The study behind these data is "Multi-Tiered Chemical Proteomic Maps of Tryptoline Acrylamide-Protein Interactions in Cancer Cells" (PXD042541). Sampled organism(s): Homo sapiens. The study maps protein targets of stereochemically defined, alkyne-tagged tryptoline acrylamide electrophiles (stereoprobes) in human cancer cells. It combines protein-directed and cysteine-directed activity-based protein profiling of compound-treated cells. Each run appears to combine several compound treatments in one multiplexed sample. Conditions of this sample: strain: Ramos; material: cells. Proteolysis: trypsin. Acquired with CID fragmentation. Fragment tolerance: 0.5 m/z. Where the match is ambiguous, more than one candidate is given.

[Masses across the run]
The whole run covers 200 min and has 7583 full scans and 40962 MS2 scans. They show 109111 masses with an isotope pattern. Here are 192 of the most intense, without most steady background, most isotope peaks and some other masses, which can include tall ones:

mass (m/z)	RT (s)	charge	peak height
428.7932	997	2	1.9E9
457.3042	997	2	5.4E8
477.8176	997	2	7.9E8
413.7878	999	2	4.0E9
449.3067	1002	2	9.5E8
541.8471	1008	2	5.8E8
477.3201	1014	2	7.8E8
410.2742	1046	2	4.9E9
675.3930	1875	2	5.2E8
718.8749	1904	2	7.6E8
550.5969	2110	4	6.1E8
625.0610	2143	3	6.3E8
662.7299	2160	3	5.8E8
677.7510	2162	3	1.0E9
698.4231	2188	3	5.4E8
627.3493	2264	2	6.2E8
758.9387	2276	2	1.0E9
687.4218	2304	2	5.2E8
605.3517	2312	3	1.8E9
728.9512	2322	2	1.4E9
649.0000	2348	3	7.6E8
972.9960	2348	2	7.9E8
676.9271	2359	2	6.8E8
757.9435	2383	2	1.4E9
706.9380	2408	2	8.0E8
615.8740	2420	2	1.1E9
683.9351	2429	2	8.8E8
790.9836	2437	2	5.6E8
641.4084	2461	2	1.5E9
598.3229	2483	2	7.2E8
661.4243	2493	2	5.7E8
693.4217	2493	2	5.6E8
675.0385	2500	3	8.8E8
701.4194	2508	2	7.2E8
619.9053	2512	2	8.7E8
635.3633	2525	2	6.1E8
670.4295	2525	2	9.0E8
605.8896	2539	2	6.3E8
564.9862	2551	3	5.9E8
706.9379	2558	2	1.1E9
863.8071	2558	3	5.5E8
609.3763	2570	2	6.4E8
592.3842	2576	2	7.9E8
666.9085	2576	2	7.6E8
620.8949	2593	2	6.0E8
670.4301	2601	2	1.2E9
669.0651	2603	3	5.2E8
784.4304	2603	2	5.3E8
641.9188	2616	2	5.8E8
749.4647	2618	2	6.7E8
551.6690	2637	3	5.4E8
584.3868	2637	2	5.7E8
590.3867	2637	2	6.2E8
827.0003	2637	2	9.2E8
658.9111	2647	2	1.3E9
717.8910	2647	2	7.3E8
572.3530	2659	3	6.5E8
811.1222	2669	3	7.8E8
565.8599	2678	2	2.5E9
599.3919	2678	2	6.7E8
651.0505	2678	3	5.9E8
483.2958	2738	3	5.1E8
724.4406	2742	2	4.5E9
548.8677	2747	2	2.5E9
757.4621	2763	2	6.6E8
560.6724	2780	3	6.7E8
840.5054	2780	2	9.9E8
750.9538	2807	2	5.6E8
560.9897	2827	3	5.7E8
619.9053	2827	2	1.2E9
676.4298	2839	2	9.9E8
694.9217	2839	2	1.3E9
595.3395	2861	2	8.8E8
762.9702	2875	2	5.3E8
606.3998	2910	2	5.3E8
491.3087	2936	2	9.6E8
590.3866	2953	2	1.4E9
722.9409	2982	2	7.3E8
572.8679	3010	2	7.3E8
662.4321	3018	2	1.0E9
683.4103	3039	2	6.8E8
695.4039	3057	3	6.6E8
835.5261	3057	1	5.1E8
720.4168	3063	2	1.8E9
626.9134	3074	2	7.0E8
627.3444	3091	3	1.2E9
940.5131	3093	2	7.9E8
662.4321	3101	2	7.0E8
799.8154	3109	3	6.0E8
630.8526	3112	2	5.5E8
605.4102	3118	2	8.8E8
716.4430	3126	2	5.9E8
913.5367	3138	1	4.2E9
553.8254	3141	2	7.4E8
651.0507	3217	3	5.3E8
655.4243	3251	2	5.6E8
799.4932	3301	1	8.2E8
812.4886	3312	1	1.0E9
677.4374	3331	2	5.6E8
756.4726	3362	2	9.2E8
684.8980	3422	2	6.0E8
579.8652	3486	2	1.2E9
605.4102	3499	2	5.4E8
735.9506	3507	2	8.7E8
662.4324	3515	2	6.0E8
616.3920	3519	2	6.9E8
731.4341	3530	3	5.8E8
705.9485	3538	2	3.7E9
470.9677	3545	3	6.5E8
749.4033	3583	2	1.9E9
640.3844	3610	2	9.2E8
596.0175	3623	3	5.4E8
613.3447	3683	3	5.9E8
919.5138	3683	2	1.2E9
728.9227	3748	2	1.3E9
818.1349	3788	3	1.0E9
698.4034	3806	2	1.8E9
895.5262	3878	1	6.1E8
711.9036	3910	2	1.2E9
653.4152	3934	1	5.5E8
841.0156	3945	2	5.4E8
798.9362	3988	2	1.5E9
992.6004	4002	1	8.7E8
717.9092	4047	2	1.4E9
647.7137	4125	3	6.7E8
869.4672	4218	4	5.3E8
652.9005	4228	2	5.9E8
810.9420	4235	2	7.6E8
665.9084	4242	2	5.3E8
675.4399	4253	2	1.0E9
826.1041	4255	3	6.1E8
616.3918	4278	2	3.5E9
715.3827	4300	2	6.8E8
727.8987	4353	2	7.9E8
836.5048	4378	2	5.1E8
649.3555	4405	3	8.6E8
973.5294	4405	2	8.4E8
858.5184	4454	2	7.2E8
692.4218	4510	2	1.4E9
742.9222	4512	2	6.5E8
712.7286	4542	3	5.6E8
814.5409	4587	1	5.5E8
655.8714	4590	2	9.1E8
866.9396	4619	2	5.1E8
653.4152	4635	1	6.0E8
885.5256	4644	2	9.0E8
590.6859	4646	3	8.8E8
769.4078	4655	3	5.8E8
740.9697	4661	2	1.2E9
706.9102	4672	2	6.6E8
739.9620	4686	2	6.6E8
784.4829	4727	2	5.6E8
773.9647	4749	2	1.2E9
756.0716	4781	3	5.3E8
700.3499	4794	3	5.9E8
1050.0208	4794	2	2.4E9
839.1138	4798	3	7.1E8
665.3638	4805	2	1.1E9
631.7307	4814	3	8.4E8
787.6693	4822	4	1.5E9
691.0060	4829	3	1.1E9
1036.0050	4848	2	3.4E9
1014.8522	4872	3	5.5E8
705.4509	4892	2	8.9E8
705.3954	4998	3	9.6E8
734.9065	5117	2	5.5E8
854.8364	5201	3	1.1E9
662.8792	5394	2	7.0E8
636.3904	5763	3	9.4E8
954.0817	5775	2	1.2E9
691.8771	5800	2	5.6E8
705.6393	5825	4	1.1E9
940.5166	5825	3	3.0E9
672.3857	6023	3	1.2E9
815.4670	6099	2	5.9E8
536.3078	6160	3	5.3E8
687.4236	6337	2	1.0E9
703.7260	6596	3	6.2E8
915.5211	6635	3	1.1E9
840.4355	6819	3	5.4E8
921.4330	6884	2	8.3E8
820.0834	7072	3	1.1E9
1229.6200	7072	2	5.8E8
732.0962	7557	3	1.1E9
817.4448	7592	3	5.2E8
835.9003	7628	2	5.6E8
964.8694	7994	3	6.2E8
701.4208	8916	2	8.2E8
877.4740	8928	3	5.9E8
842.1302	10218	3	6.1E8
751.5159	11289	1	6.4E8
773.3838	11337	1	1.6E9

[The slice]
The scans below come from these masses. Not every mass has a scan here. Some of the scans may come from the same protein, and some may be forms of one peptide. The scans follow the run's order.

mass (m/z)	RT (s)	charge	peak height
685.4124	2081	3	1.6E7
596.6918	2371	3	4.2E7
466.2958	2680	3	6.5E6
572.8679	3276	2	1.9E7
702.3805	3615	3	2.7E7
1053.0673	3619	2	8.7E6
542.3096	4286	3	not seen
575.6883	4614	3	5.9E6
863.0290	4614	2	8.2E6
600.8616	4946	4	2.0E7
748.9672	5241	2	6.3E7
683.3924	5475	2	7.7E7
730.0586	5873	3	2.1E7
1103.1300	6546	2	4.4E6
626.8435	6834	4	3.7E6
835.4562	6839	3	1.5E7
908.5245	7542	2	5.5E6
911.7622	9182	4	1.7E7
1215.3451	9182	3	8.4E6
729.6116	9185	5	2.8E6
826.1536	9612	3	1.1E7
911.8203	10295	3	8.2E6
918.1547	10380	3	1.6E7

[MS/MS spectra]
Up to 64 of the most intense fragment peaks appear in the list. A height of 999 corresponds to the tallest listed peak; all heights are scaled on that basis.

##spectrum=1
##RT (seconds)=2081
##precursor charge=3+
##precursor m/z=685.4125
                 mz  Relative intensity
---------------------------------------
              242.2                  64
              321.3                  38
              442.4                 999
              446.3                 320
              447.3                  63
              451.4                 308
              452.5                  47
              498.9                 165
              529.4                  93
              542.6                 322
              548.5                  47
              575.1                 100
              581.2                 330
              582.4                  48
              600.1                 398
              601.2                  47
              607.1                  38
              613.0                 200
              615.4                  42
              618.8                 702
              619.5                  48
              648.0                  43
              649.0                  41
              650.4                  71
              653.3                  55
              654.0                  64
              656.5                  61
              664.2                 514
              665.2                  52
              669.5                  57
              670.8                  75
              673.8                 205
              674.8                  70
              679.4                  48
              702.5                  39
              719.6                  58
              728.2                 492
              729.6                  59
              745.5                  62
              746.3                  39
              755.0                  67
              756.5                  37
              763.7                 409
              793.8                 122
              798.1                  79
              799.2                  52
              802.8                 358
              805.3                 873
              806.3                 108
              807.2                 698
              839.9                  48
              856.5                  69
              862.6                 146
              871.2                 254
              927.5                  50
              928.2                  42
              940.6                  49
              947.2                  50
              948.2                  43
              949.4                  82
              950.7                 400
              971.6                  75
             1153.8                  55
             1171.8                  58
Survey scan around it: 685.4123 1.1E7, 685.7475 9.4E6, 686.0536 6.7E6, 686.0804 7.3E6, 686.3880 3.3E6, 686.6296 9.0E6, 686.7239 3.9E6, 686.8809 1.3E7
Sequence: SIIQSAQQDSIK[+304.2071]K[+304.2071]
Est. probability: 99%
Fragment matches: y1 at 451.4, y3++ at 498.9, y4++ at 542.6, y5++ at 600.1, y6++ at 664.2, y7++ at 728.2, y8++ at 763.7, y9++ at 807.2, y10++ at 871.2, y10+++ at 581.2, y11+++ at 618.8, b4 at 442.4, b5 at 529.4, b8 at 856.5, b9 at 971.6, b11 at 1171.8, b12++ at 802.8, y10-H2O+++ at 575.1, y11-H2O+++ at 613.0, b12-H2O++ at 793.8, y1 isotope at 452.5

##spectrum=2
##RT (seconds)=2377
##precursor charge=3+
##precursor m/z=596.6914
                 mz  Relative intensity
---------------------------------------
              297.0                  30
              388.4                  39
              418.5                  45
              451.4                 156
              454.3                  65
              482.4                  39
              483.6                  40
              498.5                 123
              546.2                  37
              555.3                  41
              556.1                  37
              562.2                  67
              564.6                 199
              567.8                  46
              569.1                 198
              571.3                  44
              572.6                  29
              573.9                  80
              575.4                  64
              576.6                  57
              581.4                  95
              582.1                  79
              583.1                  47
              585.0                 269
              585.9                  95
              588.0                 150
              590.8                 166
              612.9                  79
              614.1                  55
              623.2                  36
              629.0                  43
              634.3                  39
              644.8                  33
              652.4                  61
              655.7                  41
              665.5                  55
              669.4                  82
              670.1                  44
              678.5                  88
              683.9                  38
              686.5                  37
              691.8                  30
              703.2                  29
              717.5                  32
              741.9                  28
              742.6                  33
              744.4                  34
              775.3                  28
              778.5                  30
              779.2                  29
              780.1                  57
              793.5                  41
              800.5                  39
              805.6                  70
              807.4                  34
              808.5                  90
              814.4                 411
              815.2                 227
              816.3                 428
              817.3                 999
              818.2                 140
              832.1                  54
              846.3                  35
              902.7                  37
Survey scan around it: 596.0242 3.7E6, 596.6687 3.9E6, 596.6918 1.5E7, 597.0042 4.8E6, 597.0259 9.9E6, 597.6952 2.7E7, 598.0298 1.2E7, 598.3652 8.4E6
Sequence: [+304.2071]-IREYEQTLK[+304.2071]
Est. probability: 99%
Fragment matches: y1 at 451.4, y2 at 564.6, y3 at 665.5, y4 at 793.5, b1 at 418.5, b5++ at 498.5, b8++ at 669.4, prec-H2O+++ at 590.8

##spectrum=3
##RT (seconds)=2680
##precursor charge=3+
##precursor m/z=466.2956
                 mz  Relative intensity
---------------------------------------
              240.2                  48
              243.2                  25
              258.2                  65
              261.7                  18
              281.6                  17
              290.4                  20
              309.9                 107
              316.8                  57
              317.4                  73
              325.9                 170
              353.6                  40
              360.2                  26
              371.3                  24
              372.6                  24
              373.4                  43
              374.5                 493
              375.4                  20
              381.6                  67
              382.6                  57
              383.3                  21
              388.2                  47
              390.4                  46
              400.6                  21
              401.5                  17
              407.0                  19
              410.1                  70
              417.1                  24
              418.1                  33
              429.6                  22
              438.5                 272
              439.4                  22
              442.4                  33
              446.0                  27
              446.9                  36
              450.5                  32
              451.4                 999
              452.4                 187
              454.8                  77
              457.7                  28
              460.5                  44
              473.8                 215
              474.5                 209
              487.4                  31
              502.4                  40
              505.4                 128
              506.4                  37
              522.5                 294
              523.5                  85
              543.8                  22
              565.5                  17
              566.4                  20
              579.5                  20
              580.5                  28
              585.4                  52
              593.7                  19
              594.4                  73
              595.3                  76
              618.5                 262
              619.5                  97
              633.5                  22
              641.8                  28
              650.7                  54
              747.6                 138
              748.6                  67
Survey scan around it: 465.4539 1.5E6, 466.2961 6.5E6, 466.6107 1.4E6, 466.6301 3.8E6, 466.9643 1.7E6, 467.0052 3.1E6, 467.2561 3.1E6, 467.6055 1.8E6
Sequence: [+304.2071]-SILEQAK[+304.2071]
Est. probability: 90%
Fragment matches: y1 at 451.4, y2 at 522.5, y3++ at 325.9, y5++ at 446.9, b2 at 505.4, b3 at 618.5, b3++ at 309.9, b4 at 747.6, b4++ at 374.5, b6++ at 473.8, b2-H2O at 487.4, y1 isotope at 452.4, b2 isotope at 506.4, y2 isotope at 523.5, b3 isotope at 619.5, b4 isotope at 748.6

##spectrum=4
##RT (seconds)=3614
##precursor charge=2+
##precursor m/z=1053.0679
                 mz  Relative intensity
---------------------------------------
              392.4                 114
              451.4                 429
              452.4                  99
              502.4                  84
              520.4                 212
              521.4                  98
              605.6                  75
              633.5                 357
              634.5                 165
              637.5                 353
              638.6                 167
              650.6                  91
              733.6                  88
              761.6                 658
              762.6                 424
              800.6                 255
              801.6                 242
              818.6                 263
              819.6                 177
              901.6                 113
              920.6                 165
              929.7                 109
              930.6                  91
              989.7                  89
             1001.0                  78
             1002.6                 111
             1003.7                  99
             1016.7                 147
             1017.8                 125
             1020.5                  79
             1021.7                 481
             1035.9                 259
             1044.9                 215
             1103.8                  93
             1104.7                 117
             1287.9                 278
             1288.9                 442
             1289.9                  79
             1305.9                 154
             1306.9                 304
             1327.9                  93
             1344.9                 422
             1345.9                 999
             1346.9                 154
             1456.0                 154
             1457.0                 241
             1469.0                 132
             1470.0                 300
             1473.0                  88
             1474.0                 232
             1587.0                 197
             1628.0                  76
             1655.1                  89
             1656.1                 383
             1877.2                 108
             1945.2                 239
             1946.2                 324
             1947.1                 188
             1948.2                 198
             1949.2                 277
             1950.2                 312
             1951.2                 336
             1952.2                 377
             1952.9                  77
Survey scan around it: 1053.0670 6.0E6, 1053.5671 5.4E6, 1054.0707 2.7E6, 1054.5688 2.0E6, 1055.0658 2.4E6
Sequence: [+304.2071]-SQLQGPSSSEYWK[+304.2071]
Est. probability: 99%
Fragment matches: y1 at 451.4, y2 at 637.5, y4 at 929.7, y5 at 1016.7, y6 at 1103.8, y9 at 1344.9, y10 at 1473.0, b1 at 392.4, b2 at 520.4, b3 at 633.5, b4 at 761.6, b5 at 818.6, b7 at 1002.6, b10 at 1305.9, b12 at 1655.1, b2-H2O at 502.4, a3 at 605.6, a4 at 733.6, y3 or b5-H2O at 800.6, y8 or b10-H2O at 1287.9, y1 isotope at 452.4, b2 isotope at 521.4, b3 isotope at 634.5, y2 isotope at 638.6, b5 isotope at 819.6

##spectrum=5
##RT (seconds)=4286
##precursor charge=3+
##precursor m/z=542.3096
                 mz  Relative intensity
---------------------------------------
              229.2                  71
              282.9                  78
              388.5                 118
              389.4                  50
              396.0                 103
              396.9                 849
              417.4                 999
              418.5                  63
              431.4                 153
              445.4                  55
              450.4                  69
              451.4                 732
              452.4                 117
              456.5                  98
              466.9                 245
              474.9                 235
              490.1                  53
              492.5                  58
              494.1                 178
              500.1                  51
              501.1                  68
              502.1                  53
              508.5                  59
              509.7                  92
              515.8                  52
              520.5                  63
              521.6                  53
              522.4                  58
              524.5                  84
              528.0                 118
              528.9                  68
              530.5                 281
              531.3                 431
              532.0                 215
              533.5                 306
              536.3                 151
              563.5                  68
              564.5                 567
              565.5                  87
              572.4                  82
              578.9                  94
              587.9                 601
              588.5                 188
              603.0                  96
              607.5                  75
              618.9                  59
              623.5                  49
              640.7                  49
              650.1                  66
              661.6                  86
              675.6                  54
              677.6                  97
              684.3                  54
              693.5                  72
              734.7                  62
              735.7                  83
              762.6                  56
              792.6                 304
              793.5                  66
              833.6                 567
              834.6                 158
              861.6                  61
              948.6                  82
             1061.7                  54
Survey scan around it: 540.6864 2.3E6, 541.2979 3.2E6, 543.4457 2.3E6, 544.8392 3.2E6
Sequence: MK[+304.2071]IDPEAFITR
Est. probability: 99%
Fragment matches: y5 at 607.5, y7 at 833.6, y7++ at 417.4, y8 at 948.6, y8++ at 474.9, y9 at 1061.7, y9++ at 531.3, b2 at 564.5, b2++ at 282.9, b3 at 677.6, b4 at 792.6, b4++ at 396.9, b5++ at 445.4, b6++ at 509.7, b8++ at 618.9, b9++ at 675.6, y9-H2O++ at 522.4, b2 isotope at 565.5, b4 isotope at 793.5, y7 isotope at 834.6

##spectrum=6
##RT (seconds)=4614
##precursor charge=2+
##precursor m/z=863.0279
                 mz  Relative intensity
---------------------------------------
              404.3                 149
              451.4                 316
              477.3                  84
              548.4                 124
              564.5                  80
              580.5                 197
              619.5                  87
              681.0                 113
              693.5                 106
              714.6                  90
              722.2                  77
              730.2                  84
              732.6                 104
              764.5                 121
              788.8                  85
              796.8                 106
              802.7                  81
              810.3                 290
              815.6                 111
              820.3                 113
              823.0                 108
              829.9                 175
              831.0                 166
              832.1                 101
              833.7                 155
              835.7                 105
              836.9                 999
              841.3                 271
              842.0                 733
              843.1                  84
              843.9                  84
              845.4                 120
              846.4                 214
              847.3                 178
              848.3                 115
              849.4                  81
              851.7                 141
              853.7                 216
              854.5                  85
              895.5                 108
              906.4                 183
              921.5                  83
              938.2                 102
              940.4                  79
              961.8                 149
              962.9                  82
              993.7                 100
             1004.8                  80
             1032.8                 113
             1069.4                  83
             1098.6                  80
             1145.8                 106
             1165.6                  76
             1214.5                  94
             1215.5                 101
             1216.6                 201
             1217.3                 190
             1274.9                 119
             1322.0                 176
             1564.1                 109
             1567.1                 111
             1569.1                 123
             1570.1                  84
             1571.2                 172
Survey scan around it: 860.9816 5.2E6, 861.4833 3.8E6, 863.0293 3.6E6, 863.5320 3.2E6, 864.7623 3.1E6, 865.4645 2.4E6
Sequence: [+304.2071]-VQSLQTALEK[+304.2071]
Est. probability: 99%
Fragment matches: y1 at 451.4, y2 at 580.5, y3 at 693.5, y4 at 764.5, y6 at 993.7, y9 at 1322.0, b1 at 404.3, b3 at 619.5, b4 at 732.6, b6 at 961.8, b7 at 1032.8, b8 at 1145.8, b9 at 1274.9, b4-H2O at 714.6, b6 isotope at 962.9

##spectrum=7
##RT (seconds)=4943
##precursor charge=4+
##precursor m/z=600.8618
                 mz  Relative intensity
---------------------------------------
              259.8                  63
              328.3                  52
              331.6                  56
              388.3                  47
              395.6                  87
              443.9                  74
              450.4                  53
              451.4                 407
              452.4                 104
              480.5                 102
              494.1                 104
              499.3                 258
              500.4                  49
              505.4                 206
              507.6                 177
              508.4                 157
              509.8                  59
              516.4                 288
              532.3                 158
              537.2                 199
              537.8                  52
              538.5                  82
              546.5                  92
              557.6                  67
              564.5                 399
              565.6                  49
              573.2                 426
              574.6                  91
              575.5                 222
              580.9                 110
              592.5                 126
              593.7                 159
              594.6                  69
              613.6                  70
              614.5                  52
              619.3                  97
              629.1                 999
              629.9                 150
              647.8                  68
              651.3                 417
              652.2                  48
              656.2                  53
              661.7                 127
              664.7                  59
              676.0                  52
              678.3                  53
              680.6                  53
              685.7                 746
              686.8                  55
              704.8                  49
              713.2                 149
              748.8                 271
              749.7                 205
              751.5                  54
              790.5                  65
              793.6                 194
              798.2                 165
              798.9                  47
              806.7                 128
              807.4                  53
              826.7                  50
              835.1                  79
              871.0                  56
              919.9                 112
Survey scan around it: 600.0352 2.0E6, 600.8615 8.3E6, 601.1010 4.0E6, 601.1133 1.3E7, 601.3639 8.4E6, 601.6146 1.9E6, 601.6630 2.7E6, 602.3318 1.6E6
Sequence: K[+304.2071]LDAGNQLALIEELHK[+304.2071]
Est. probability: 95%
Fragment matches: y1 at 451.4, y5++ at 480.5, y8++ at 629.1, y9++ at 685.7, y11++ at 806.7, y12++ at 835.1, y13+++ at 580.9, y14+++ at 619.3, b2 at 546.5, b5++ at 395.6, b7++ at 516.4, b8++ at 573.2

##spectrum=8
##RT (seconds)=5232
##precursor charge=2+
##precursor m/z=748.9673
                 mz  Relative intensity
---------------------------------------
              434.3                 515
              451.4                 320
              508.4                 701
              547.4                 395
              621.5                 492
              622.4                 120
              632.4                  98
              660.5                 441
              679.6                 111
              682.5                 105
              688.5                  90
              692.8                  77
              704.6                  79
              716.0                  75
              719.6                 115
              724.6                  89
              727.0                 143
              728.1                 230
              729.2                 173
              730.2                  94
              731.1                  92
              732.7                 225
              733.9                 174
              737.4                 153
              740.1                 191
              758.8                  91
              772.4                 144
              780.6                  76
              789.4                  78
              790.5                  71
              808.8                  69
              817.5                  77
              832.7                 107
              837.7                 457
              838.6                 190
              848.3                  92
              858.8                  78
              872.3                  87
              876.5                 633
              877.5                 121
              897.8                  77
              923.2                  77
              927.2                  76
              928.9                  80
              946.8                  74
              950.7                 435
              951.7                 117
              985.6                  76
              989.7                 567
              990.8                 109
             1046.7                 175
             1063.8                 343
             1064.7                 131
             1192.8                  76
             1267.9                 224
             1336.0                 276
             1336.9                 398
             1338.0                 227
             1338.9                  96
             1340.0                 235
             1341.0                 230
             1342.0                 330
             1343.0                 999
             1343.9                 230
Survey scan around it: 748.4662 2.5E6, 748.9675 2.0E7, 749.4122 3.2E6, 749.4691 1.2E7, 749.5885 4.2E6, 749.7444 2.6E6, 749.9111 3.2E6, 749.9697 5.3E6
Sequence: [+304.2071]-EILSELGK[+304.2071]
Est. probability: 99%
Fragment matches: y1 at 451.4, y2 at 508.4, y3 at 621.5, y5 at 837.7, y6 at 950.7, y7 at 1063.8, b1 at 434.3, b2 at 547.4, b3 at 660.5, b5 at 876.5, b6 at 989.7, b7 at 1046.7, a3 at 632.4, prec-H2O++ at 740.1, y3 isotope at 622.4, y5 isotope at 838.6, b5 isotope at 877.5, y6 isotope at 951.7, b6 isotope at 990.8, y7 isotope at 1064.7

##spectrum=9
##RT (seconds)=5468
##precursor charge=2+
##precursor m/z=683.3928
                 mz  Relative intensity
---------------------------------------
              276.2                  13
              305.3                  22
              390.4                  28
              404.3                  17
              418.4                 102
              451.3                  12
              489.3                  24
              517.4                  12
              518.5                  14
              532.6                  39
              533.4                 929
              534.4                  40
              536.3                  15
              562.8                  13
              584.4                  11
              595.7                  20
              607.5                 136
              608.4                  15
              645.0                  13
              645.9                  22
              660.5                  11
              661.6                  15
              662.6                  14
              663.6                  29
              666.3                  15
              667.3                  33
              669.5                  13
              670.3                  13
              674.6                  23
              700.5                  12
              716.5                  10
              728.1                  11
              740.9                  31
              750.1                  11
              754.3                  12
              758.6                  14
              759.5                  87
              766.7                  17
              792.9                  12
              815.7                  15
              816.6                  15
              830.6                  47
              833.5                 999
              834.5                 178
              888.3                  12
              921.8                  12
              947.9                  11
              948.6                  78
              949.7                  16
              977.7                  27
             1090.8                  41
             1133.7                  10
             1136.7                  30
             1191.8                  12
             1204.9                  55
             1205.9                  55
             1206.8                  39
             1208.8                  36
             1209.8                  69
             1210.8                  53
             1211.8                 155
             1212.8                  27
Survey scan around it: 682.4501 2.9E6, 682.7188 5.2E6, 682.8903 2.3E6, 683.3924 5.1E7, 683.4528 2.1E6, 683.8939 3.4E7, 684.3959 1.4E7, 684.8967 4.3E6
Against scan 5, this peptide measures about 259.14 Da lighter. The peaks in common include that scan's y5, y7 and y8. Moved by the same mass: scan 5's b3 to 418.4 (b1 here), b4 to 533.4 (b2 here).
Sequence: [+304.2071]-IDPEAFITR
Est. probability: 99%
Fragment matches: y5 at 607.5, y7 at 833.5, y8 at 948.6, b1 at 418.4, b2 at 533.4, b4 at 759.5, b5 at 830.6, b6 at 977.7, b7 at 1090.8, a1 at 390.4, prec-H2O++ at 674.6, b2 isotope at 534.4, y5 isotope at 608.4, y7 isotope at 834.5, y8 isotope at 949.7

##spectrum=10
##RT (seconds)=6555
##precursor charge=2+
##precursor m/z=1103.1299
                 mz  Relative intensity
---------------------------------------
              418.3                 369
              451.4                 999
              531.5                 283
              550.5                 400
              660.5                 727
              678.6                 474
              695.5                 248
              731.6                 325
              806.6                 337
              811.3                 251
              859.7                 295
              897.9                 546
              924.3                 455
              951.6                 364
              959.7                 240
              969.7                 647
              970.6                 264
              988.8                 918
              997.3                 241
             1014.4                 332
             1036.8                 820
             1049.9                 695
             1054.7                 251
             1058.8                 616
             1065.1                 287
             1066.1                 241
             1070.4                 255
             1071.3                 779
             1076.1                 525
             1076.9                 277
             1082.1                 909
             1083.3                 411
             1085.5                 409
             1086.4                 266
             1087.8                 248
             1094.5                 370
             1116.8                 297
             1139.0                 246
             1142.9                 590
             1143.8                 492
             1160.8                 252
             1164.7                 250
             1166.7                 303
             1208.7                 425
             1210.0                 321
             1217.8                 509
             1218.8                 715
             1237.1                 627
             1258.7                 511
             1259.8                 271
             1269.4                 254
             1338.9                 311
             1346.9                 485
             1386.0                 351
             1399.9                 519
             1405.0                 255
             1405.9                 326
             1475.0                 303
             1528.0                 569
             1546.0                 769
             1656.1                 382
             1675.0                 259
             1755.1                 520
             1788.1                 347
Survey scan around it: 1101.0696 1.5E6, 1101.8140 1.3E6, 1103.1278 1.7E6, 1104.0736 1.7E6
Sequence: [+304.2071]-ILEAQETFYQQVK[+304.2071]
Est. probability: 99%
Fragment matches: y1 at 451.4, y2 at 550.5, y3 at 678.6, y4 at 806.6, y5 at 969.7, y6 at 1116.8, y7 at 1217.8, y8 at 1346.9, y9 at 1475.0, y10 at 1546.0, y11 at 1675.0, y12 at 1788.1, b1 at 418.3, b2 at 531.5, b3 at 660.5, b4 at 731.6, b5 at 859.7, b6 at 988.8, b9 at 1399.9, b10 at 1528.0, b11 at 1656.1, b12 at 1755.1, y5-H2O at 951.6, b8-H2O at 1218.8, prec-H2O++ at 1094.5, y5 isotope at 970.6

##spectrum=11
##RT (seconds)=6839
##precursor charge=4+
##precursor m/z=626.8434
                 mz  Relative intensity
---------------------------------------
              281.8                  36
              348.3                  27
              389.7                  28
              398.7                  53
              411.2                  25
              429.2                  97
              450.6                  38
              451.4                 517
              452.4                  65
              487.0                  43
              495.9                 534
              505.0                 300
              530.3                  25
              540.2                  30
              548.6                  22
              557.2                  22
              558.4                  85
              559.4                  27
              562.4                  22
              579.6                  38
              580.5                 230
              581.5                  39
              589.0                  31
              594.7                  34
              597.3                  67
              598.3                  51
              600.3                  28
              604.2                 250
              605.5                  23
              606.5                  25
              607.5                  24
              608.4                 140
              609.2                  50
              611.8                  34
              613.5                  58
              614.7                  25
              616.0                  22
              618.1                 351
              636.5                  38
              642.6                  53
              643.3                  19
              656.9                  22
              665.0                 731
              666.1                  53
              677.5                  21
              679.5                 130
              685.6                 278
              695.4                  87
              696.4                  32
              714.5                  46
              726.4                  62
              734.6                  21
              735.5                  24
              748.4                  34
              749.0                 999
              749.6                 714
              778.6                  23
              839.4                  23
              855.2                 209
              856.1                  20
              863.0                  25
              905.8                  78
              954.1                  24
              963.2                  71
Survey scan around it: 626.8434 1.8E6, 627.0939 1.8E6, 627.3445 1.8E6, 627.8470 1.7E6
Sequence: [+304.2071]-GLMELHMVLPAPDTDEK[+304.2071]
Est. probability: 99%
Fragment matches: y1 at 451.4, y2 at 580.5, y3 at 695.4, y6++ at 505.0, y8++ at 589.0, b3 at 606.5, b4 at 735.5, b8++ at 608.4, b9++ at 665.0, b11++ at 749.0, b13++ at 855.2, y1 isotope at 452.4, y2 isotope at 581.5, y3 isotope at 696.4

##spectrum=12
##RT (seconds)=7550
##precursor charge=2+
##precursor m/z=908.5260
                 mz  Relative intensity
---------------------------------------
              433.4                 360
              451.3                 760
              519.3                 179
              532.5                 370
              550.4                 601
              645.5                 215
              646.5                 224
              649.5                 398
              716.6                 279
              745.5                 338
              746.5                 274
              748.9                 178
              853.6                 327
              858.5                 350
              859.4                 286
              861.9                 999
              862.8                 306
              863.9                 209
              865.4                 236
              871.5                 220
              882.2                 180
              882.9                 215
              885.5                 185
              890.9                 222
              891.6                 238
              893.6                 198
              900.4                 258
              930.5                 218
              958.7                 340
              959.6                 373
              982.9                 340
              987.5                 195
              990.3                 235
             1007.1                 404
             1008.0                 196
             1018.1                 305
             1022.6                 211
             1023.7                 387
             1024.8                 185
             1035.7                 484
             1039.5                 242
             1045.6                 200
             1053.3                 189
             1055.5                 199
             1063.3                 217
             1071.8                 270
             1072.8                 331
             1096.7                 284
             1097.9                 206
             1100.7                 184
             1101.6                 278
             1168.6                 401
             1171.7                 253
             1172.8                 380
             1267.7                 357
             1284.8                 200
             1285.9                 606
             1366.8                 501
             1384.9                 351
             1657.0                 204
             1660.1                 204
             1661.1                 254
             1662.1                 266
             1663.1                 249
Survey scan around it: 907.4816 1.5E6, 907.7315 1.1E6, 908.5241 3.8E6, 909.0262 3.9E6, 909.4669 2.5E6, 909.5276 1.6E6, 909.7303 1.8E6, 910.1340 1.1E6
Sequence: [+304.2071]-QVLALELPEALC[+57.0215]R
Est. probability: 99%
Fragment matches: y4 at 519.3, y6 at 745.5, y7 at 858.5, y8 at 987.5, y9 at 1100.7, y10 at 1171.7, y11 at 1284.8, b1 at 433.4, b2 at 532.5, b3 at 645.5, b4 at 716.6, b6 at 958.7, b7 at 1071.8

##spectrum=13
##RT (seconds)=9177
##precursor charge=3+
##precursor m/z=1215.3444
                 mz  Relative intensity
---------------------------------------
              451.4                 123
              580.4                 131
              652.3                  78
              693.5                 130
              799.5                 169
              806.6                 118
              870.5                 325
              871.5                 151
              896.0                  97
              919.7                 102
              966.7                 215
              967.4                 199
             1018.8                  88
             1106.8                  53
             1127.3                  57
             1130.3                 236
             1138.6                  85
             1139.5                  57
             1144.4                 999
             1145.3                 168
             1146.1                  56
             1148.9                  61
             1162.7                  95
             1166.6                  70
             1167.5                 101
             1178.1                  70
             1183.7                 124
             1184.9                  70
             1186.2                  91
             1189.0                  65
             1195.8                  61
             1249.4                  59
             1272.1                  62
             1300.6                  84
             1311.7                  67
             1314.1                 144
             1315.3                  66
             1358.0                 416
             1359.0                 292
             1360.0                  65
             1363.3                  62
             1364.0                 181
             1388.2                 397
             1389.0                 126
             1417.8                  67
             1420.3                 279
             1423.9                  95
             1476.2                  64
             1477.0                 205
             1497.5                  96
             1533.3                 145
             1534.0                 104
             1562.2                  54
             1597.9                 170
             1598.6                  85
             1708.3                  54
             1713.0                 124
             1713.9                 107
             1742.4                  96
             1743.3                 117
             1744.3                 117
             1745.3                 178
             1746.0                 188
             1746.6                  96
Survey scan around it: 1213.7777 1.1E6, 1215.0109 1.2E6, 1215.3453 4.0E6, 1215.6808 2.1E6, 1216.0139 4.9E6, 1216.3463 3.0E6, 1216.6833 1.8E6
Sequence: [+304.2071]-SMEFAPSEGAGTQDAAK[+304.2071]PLEVLLLEK[+304.2071]
Est. probability: 99%
Fragment matches: y1 at 451.4, y2 at 580.4, y3 at 693.5, y4 at 806.6, y5 at 919.7, y6 at 1018.8, y9 at 1358.0, y12++ at 966.7, y15++ at 1138.6, y16++ at 1167.5, y21++ at 1388.2, b3 at 652.3, b4 at 799.5, b5 at 870.5, b8 at 1183.7, b10 at 1311.7, b14 at 1713.0, b17++ at 1144.4, b19++ at 1249.4, b20++ at 1314.1, b21++ at 1363.3, b24++ at 1533.3, b8-NH3 at 1166.6, b5 isotope at 871.5, b8 isotope at 1184.9, y9 isotope at 1359.0, b14 isotope at 1713.9

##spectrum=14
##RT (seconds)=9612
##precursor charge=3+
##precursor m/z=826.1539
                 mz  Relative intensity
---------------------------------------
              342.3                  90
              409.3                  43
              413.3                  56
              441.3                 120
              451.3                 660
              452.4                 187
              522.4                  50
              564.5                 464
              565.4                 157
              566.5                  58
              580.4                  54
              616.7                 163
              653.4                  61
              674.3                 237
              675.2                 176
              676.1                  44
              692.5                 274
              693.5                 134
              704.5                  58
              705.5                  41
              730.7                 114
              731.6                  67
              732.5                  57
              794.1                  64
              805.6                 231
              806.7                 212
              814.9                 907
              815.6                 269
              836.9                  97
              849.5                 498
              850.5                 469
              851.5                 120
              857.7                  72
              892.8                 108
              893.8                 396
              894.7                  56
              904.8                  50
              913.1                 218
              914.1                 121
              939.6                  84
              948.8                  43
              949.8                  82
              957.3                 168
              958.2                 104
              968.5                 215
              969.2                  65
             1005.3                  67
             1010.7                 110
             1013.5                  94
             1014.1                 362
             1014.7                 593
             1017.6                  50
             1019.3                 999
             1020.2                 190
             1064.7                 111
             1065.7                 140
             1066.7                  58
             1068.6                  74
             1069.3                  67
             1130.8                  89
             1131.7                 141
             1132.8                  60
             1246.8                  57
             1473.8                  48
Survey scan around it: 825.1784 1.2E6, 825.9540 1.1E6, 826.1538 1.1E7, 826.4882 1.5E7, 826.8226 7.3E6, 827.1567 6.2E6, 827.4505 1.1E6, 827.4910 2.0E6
Sequence: LIDVPDPVPALDLGQQLQLK[+304.2071]
Est. probability: 99%
Fragment matches: y1 at 451.3, y2 at 564.5, y3 at 692.5, y4 at 805.6, y10++ at 730.7, y12++ at 814.9, b3 at 342.3, b4 at 441.3, b6 at 653.4, b8 at 849.5, b10 at 1017.6, b11 at 1130.8, b16++ at 836.9, b18++ at 957.3, b19++ at 1013.5, a4 at 413.3, y1 isotope at 452.4, y2 isotope at 565.4, y3 isotope at 693.5

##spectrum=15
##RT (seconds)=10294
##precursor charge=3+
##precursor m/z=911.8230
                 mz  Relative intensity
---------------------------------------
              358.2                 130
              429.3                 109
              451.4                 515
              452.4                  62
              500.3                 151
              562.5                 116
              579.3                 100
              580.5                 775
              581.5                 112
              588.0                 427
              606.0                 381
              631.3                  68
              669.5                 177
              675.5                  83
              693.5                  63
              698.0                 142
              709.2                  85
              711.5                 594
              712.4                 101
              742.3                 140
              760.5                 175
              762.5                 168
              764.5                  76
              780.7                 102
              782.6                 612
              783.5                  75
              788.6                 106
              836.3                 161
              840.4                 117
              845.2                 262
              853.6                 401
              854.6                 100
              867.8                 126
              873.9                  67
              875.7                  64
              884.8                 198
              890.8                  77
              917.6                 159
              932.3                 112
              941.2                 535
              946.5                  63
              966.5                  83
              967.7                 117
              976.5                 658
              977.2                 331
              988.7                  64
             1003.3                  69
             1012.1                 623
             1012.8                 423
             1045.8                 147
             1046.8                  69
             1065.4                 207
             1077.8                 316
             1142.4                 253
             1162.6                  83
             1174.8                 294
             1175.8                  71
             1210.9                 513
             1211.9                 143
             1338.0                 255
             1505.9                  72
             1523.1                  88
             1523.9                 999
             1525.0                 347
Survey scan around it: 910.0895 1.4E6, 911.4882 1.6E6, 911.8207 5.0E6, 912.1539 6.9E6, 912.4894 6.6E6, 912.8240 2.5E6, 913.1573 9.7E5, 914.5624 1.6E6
Sequence: [+304.2071]-LQELEQEYGEPFLAAMEK[+304.2071]
Est. probability: 99%
Fragment matches: y1 at 451.4, y2 at 580.5, y3 at 711.5, y4 at 782.6, y5 at 853.6, y6 at 966.5, y8 at 1210.9, y8++ at 606.0, y11++ at 780.7, y12++ at 845.2, b3 at 675.5, b4 at 788.6, b5 at 917.6, b6 at 1045.8, b7 at 1174.8, b7++ at 588.0, b8++ at 669.5, b9++ at 698.0, b10 at 1523.9, b10++ at 762.5, b12++ at 884.8, b13++ at 941.2, b14++ at 976.5, b15++ at 1012.1, b16++ at 1077.8, b17++ at 1142.4, y2-H2O at 562.5, y3-H2O at 693.5, y4-H2O at 764.5, b10-H2O at 1505.9, b12-H2O++ at 875.7, b13-H2O++ at 932.3, b14-H2O++ at 967.7, b15-H2O++ at 1003.3, y1 isotope at 452.4, y2 isotope at 581.5, y3 isotope at 712.4, y4 isotope at 783.5, y5 isotope at 854.6, b6 isotope at 1046.8, b7 isotope at 1175.8, y8 isotope at 1211.9, b10 isotope at 1525.0

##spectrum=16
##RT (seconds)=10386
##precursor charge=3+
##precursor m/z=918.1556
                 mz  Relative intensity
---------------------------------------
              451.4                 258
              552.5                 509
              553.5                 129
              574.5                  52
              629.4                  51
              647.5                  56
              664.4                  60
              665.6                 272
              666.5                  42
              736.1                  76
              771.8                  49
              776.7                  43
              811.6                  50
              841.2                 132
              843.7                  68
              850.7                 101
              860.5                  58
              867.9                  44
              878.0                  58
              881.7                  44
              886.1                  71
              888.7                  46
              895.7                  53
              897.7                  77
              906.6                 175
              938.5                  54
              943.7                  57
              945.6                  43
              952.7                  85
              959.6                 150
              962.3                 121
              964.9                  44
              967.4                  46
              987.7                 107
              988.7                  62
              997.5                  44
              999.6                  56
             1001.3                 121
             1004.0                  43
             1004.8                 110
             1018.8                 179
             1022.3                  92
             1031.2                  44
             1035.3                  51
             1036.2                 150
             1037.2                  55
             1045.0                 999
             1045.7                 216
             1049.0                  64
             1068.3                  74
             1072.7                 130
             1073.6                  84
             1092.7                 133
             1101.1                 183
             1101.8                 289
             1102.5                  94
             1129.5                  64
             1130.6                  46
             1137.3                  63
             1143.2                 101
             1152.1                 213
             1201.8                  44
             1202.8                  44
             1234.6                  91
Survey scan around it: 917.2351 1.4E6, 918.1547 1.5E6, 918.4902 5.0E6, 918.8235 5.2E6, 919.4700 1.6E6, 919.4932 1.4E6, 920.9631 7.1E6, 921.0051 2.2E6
Sequence: LFNDSSPVVLEESWDALNAITK[+304.2071]
Est. probability: 90%
Fragment matches: y1 at 451.4, y2 at 552.5, y3 at 665.6, y5 at 850.7, y11++ at 776.7, y12++ at 841.2, y13++ at 897.7, b6 at 664.4, b9 at 959.6, b10 at 1072.7, b11 at 1201.8, b16++ at 895.7, b20++ at 1101.1, b21++ at 1152.1, y15-H2O++ at 987.7, b19++ or y16++ at 1045.0, y2 isotope at 553.5, y3 isotope at 666.5, b10 isotope at 1073.6

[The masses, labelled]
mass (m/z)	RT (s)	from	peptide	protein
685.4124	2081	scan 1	SIIQSAQQDSIK[+304.2071]K[+304.2071]	GCN1
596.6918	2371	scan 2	[+304.2071]-IREYEQTLK[+304.2071]	CUX1
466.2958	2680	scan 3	[+304.2071]-SILEQAK[+304.2071]	CUX1 (or a close relative)
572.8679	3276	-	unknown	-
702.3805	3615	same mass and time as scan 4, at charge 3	[+304.2071]-SQLQGPSSSEYWK[+304.2071]	CUX1
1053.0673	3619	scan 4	[+304.2071]-SQLQGPSSSEYWK[+304.2071]	CUX1
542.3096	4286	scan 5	MK[+304.2071]IDPEAFITR	GCN1
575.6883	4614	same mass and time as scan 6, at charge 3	[+304.2071]-VQSLQTALEK[+304.2071]	CUX1
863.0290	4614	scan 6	[+304.2071]-VQSLQTALEK[+304.2071]	CUX1
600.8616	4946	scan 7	K[+304.2071]LDAGNQLALIEELHK[+304.2071]	GCN1
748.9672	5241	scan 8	[+304.2071]-EILSELGK[+304.2071]	GCN1
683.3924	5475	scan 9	[+304.2071]-IDPEAFITR	GCN1
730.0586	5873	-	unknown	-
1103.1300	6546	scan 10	[+304.2071]-ILEAQETFYQQVK[+304.2071]	TINF2
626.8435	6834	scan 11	[+304.2071]-GLMELHMVLPAPDTDEK[+304.2071]	GCN1
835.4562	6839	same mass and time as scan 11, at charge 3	[+304.2071]-GLMELHMVLPAPDTDEK[+304.2071]	GCN1
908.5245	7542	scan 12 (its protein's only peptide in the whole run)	[+304.2071]-QVLALELPEALC[+57.0215]R	PDF (rests on one peptide)
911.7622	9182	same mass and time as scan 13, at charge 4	[+304.2071]-SMEFAPSEGAGTQDAAK[+304.2071]PLEVLLLEK[+304.2071]	CUX1
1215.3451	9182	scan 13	[+304.2071]-SMEFAPSEGAGTQDAAK[+304.2071]PLEVLLLEK[+304.2071]	CUX1
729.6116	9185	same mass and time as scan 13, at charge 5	[+304.2071]-SMEFAPSEGAGTQDAAK[+304.2071]PLEVLLLEK[+304.2071]	CUX1
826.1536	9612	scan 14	LIDVPDPVPALDLGQQLQLK[+304.2071]	CUX1
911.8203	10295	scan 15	[+304.2071]-LQELEQEYGEPFLAAMEK[+304.2071]	TINF2
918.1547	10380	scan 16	LFNDSSPVVLEESWDALNAITK[+304.2071]	GCN1

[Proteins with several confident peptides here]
- Scans 1, 5, 7, 8, 9, 11 and 16: 7 peptides of Stalled ribosome sensor GCN1 (GCN1, Q92616). These scans cover residues 28-35, 694-704, 777-789, 1105-1121 and 2200-2237 of its 2671 residues.
- Scans 2, 3, 4, 6, 13 and 14: 6 peptides of Homeobox protein cut-like 1 (CUX1, P39880). These scans cover residues 85-104, 146-154, 197-206, 363-388, 673-679 and 868-880 of its 1505 residues. 1 of the peptides could also come from a close relative.
- Scans 10 and 15: 2 peptides of TERF1-interacting nuclear factor 2 (TINF2, Q9BSI4). These scans cover residues 107-119 and 132-149 of its 451 residues.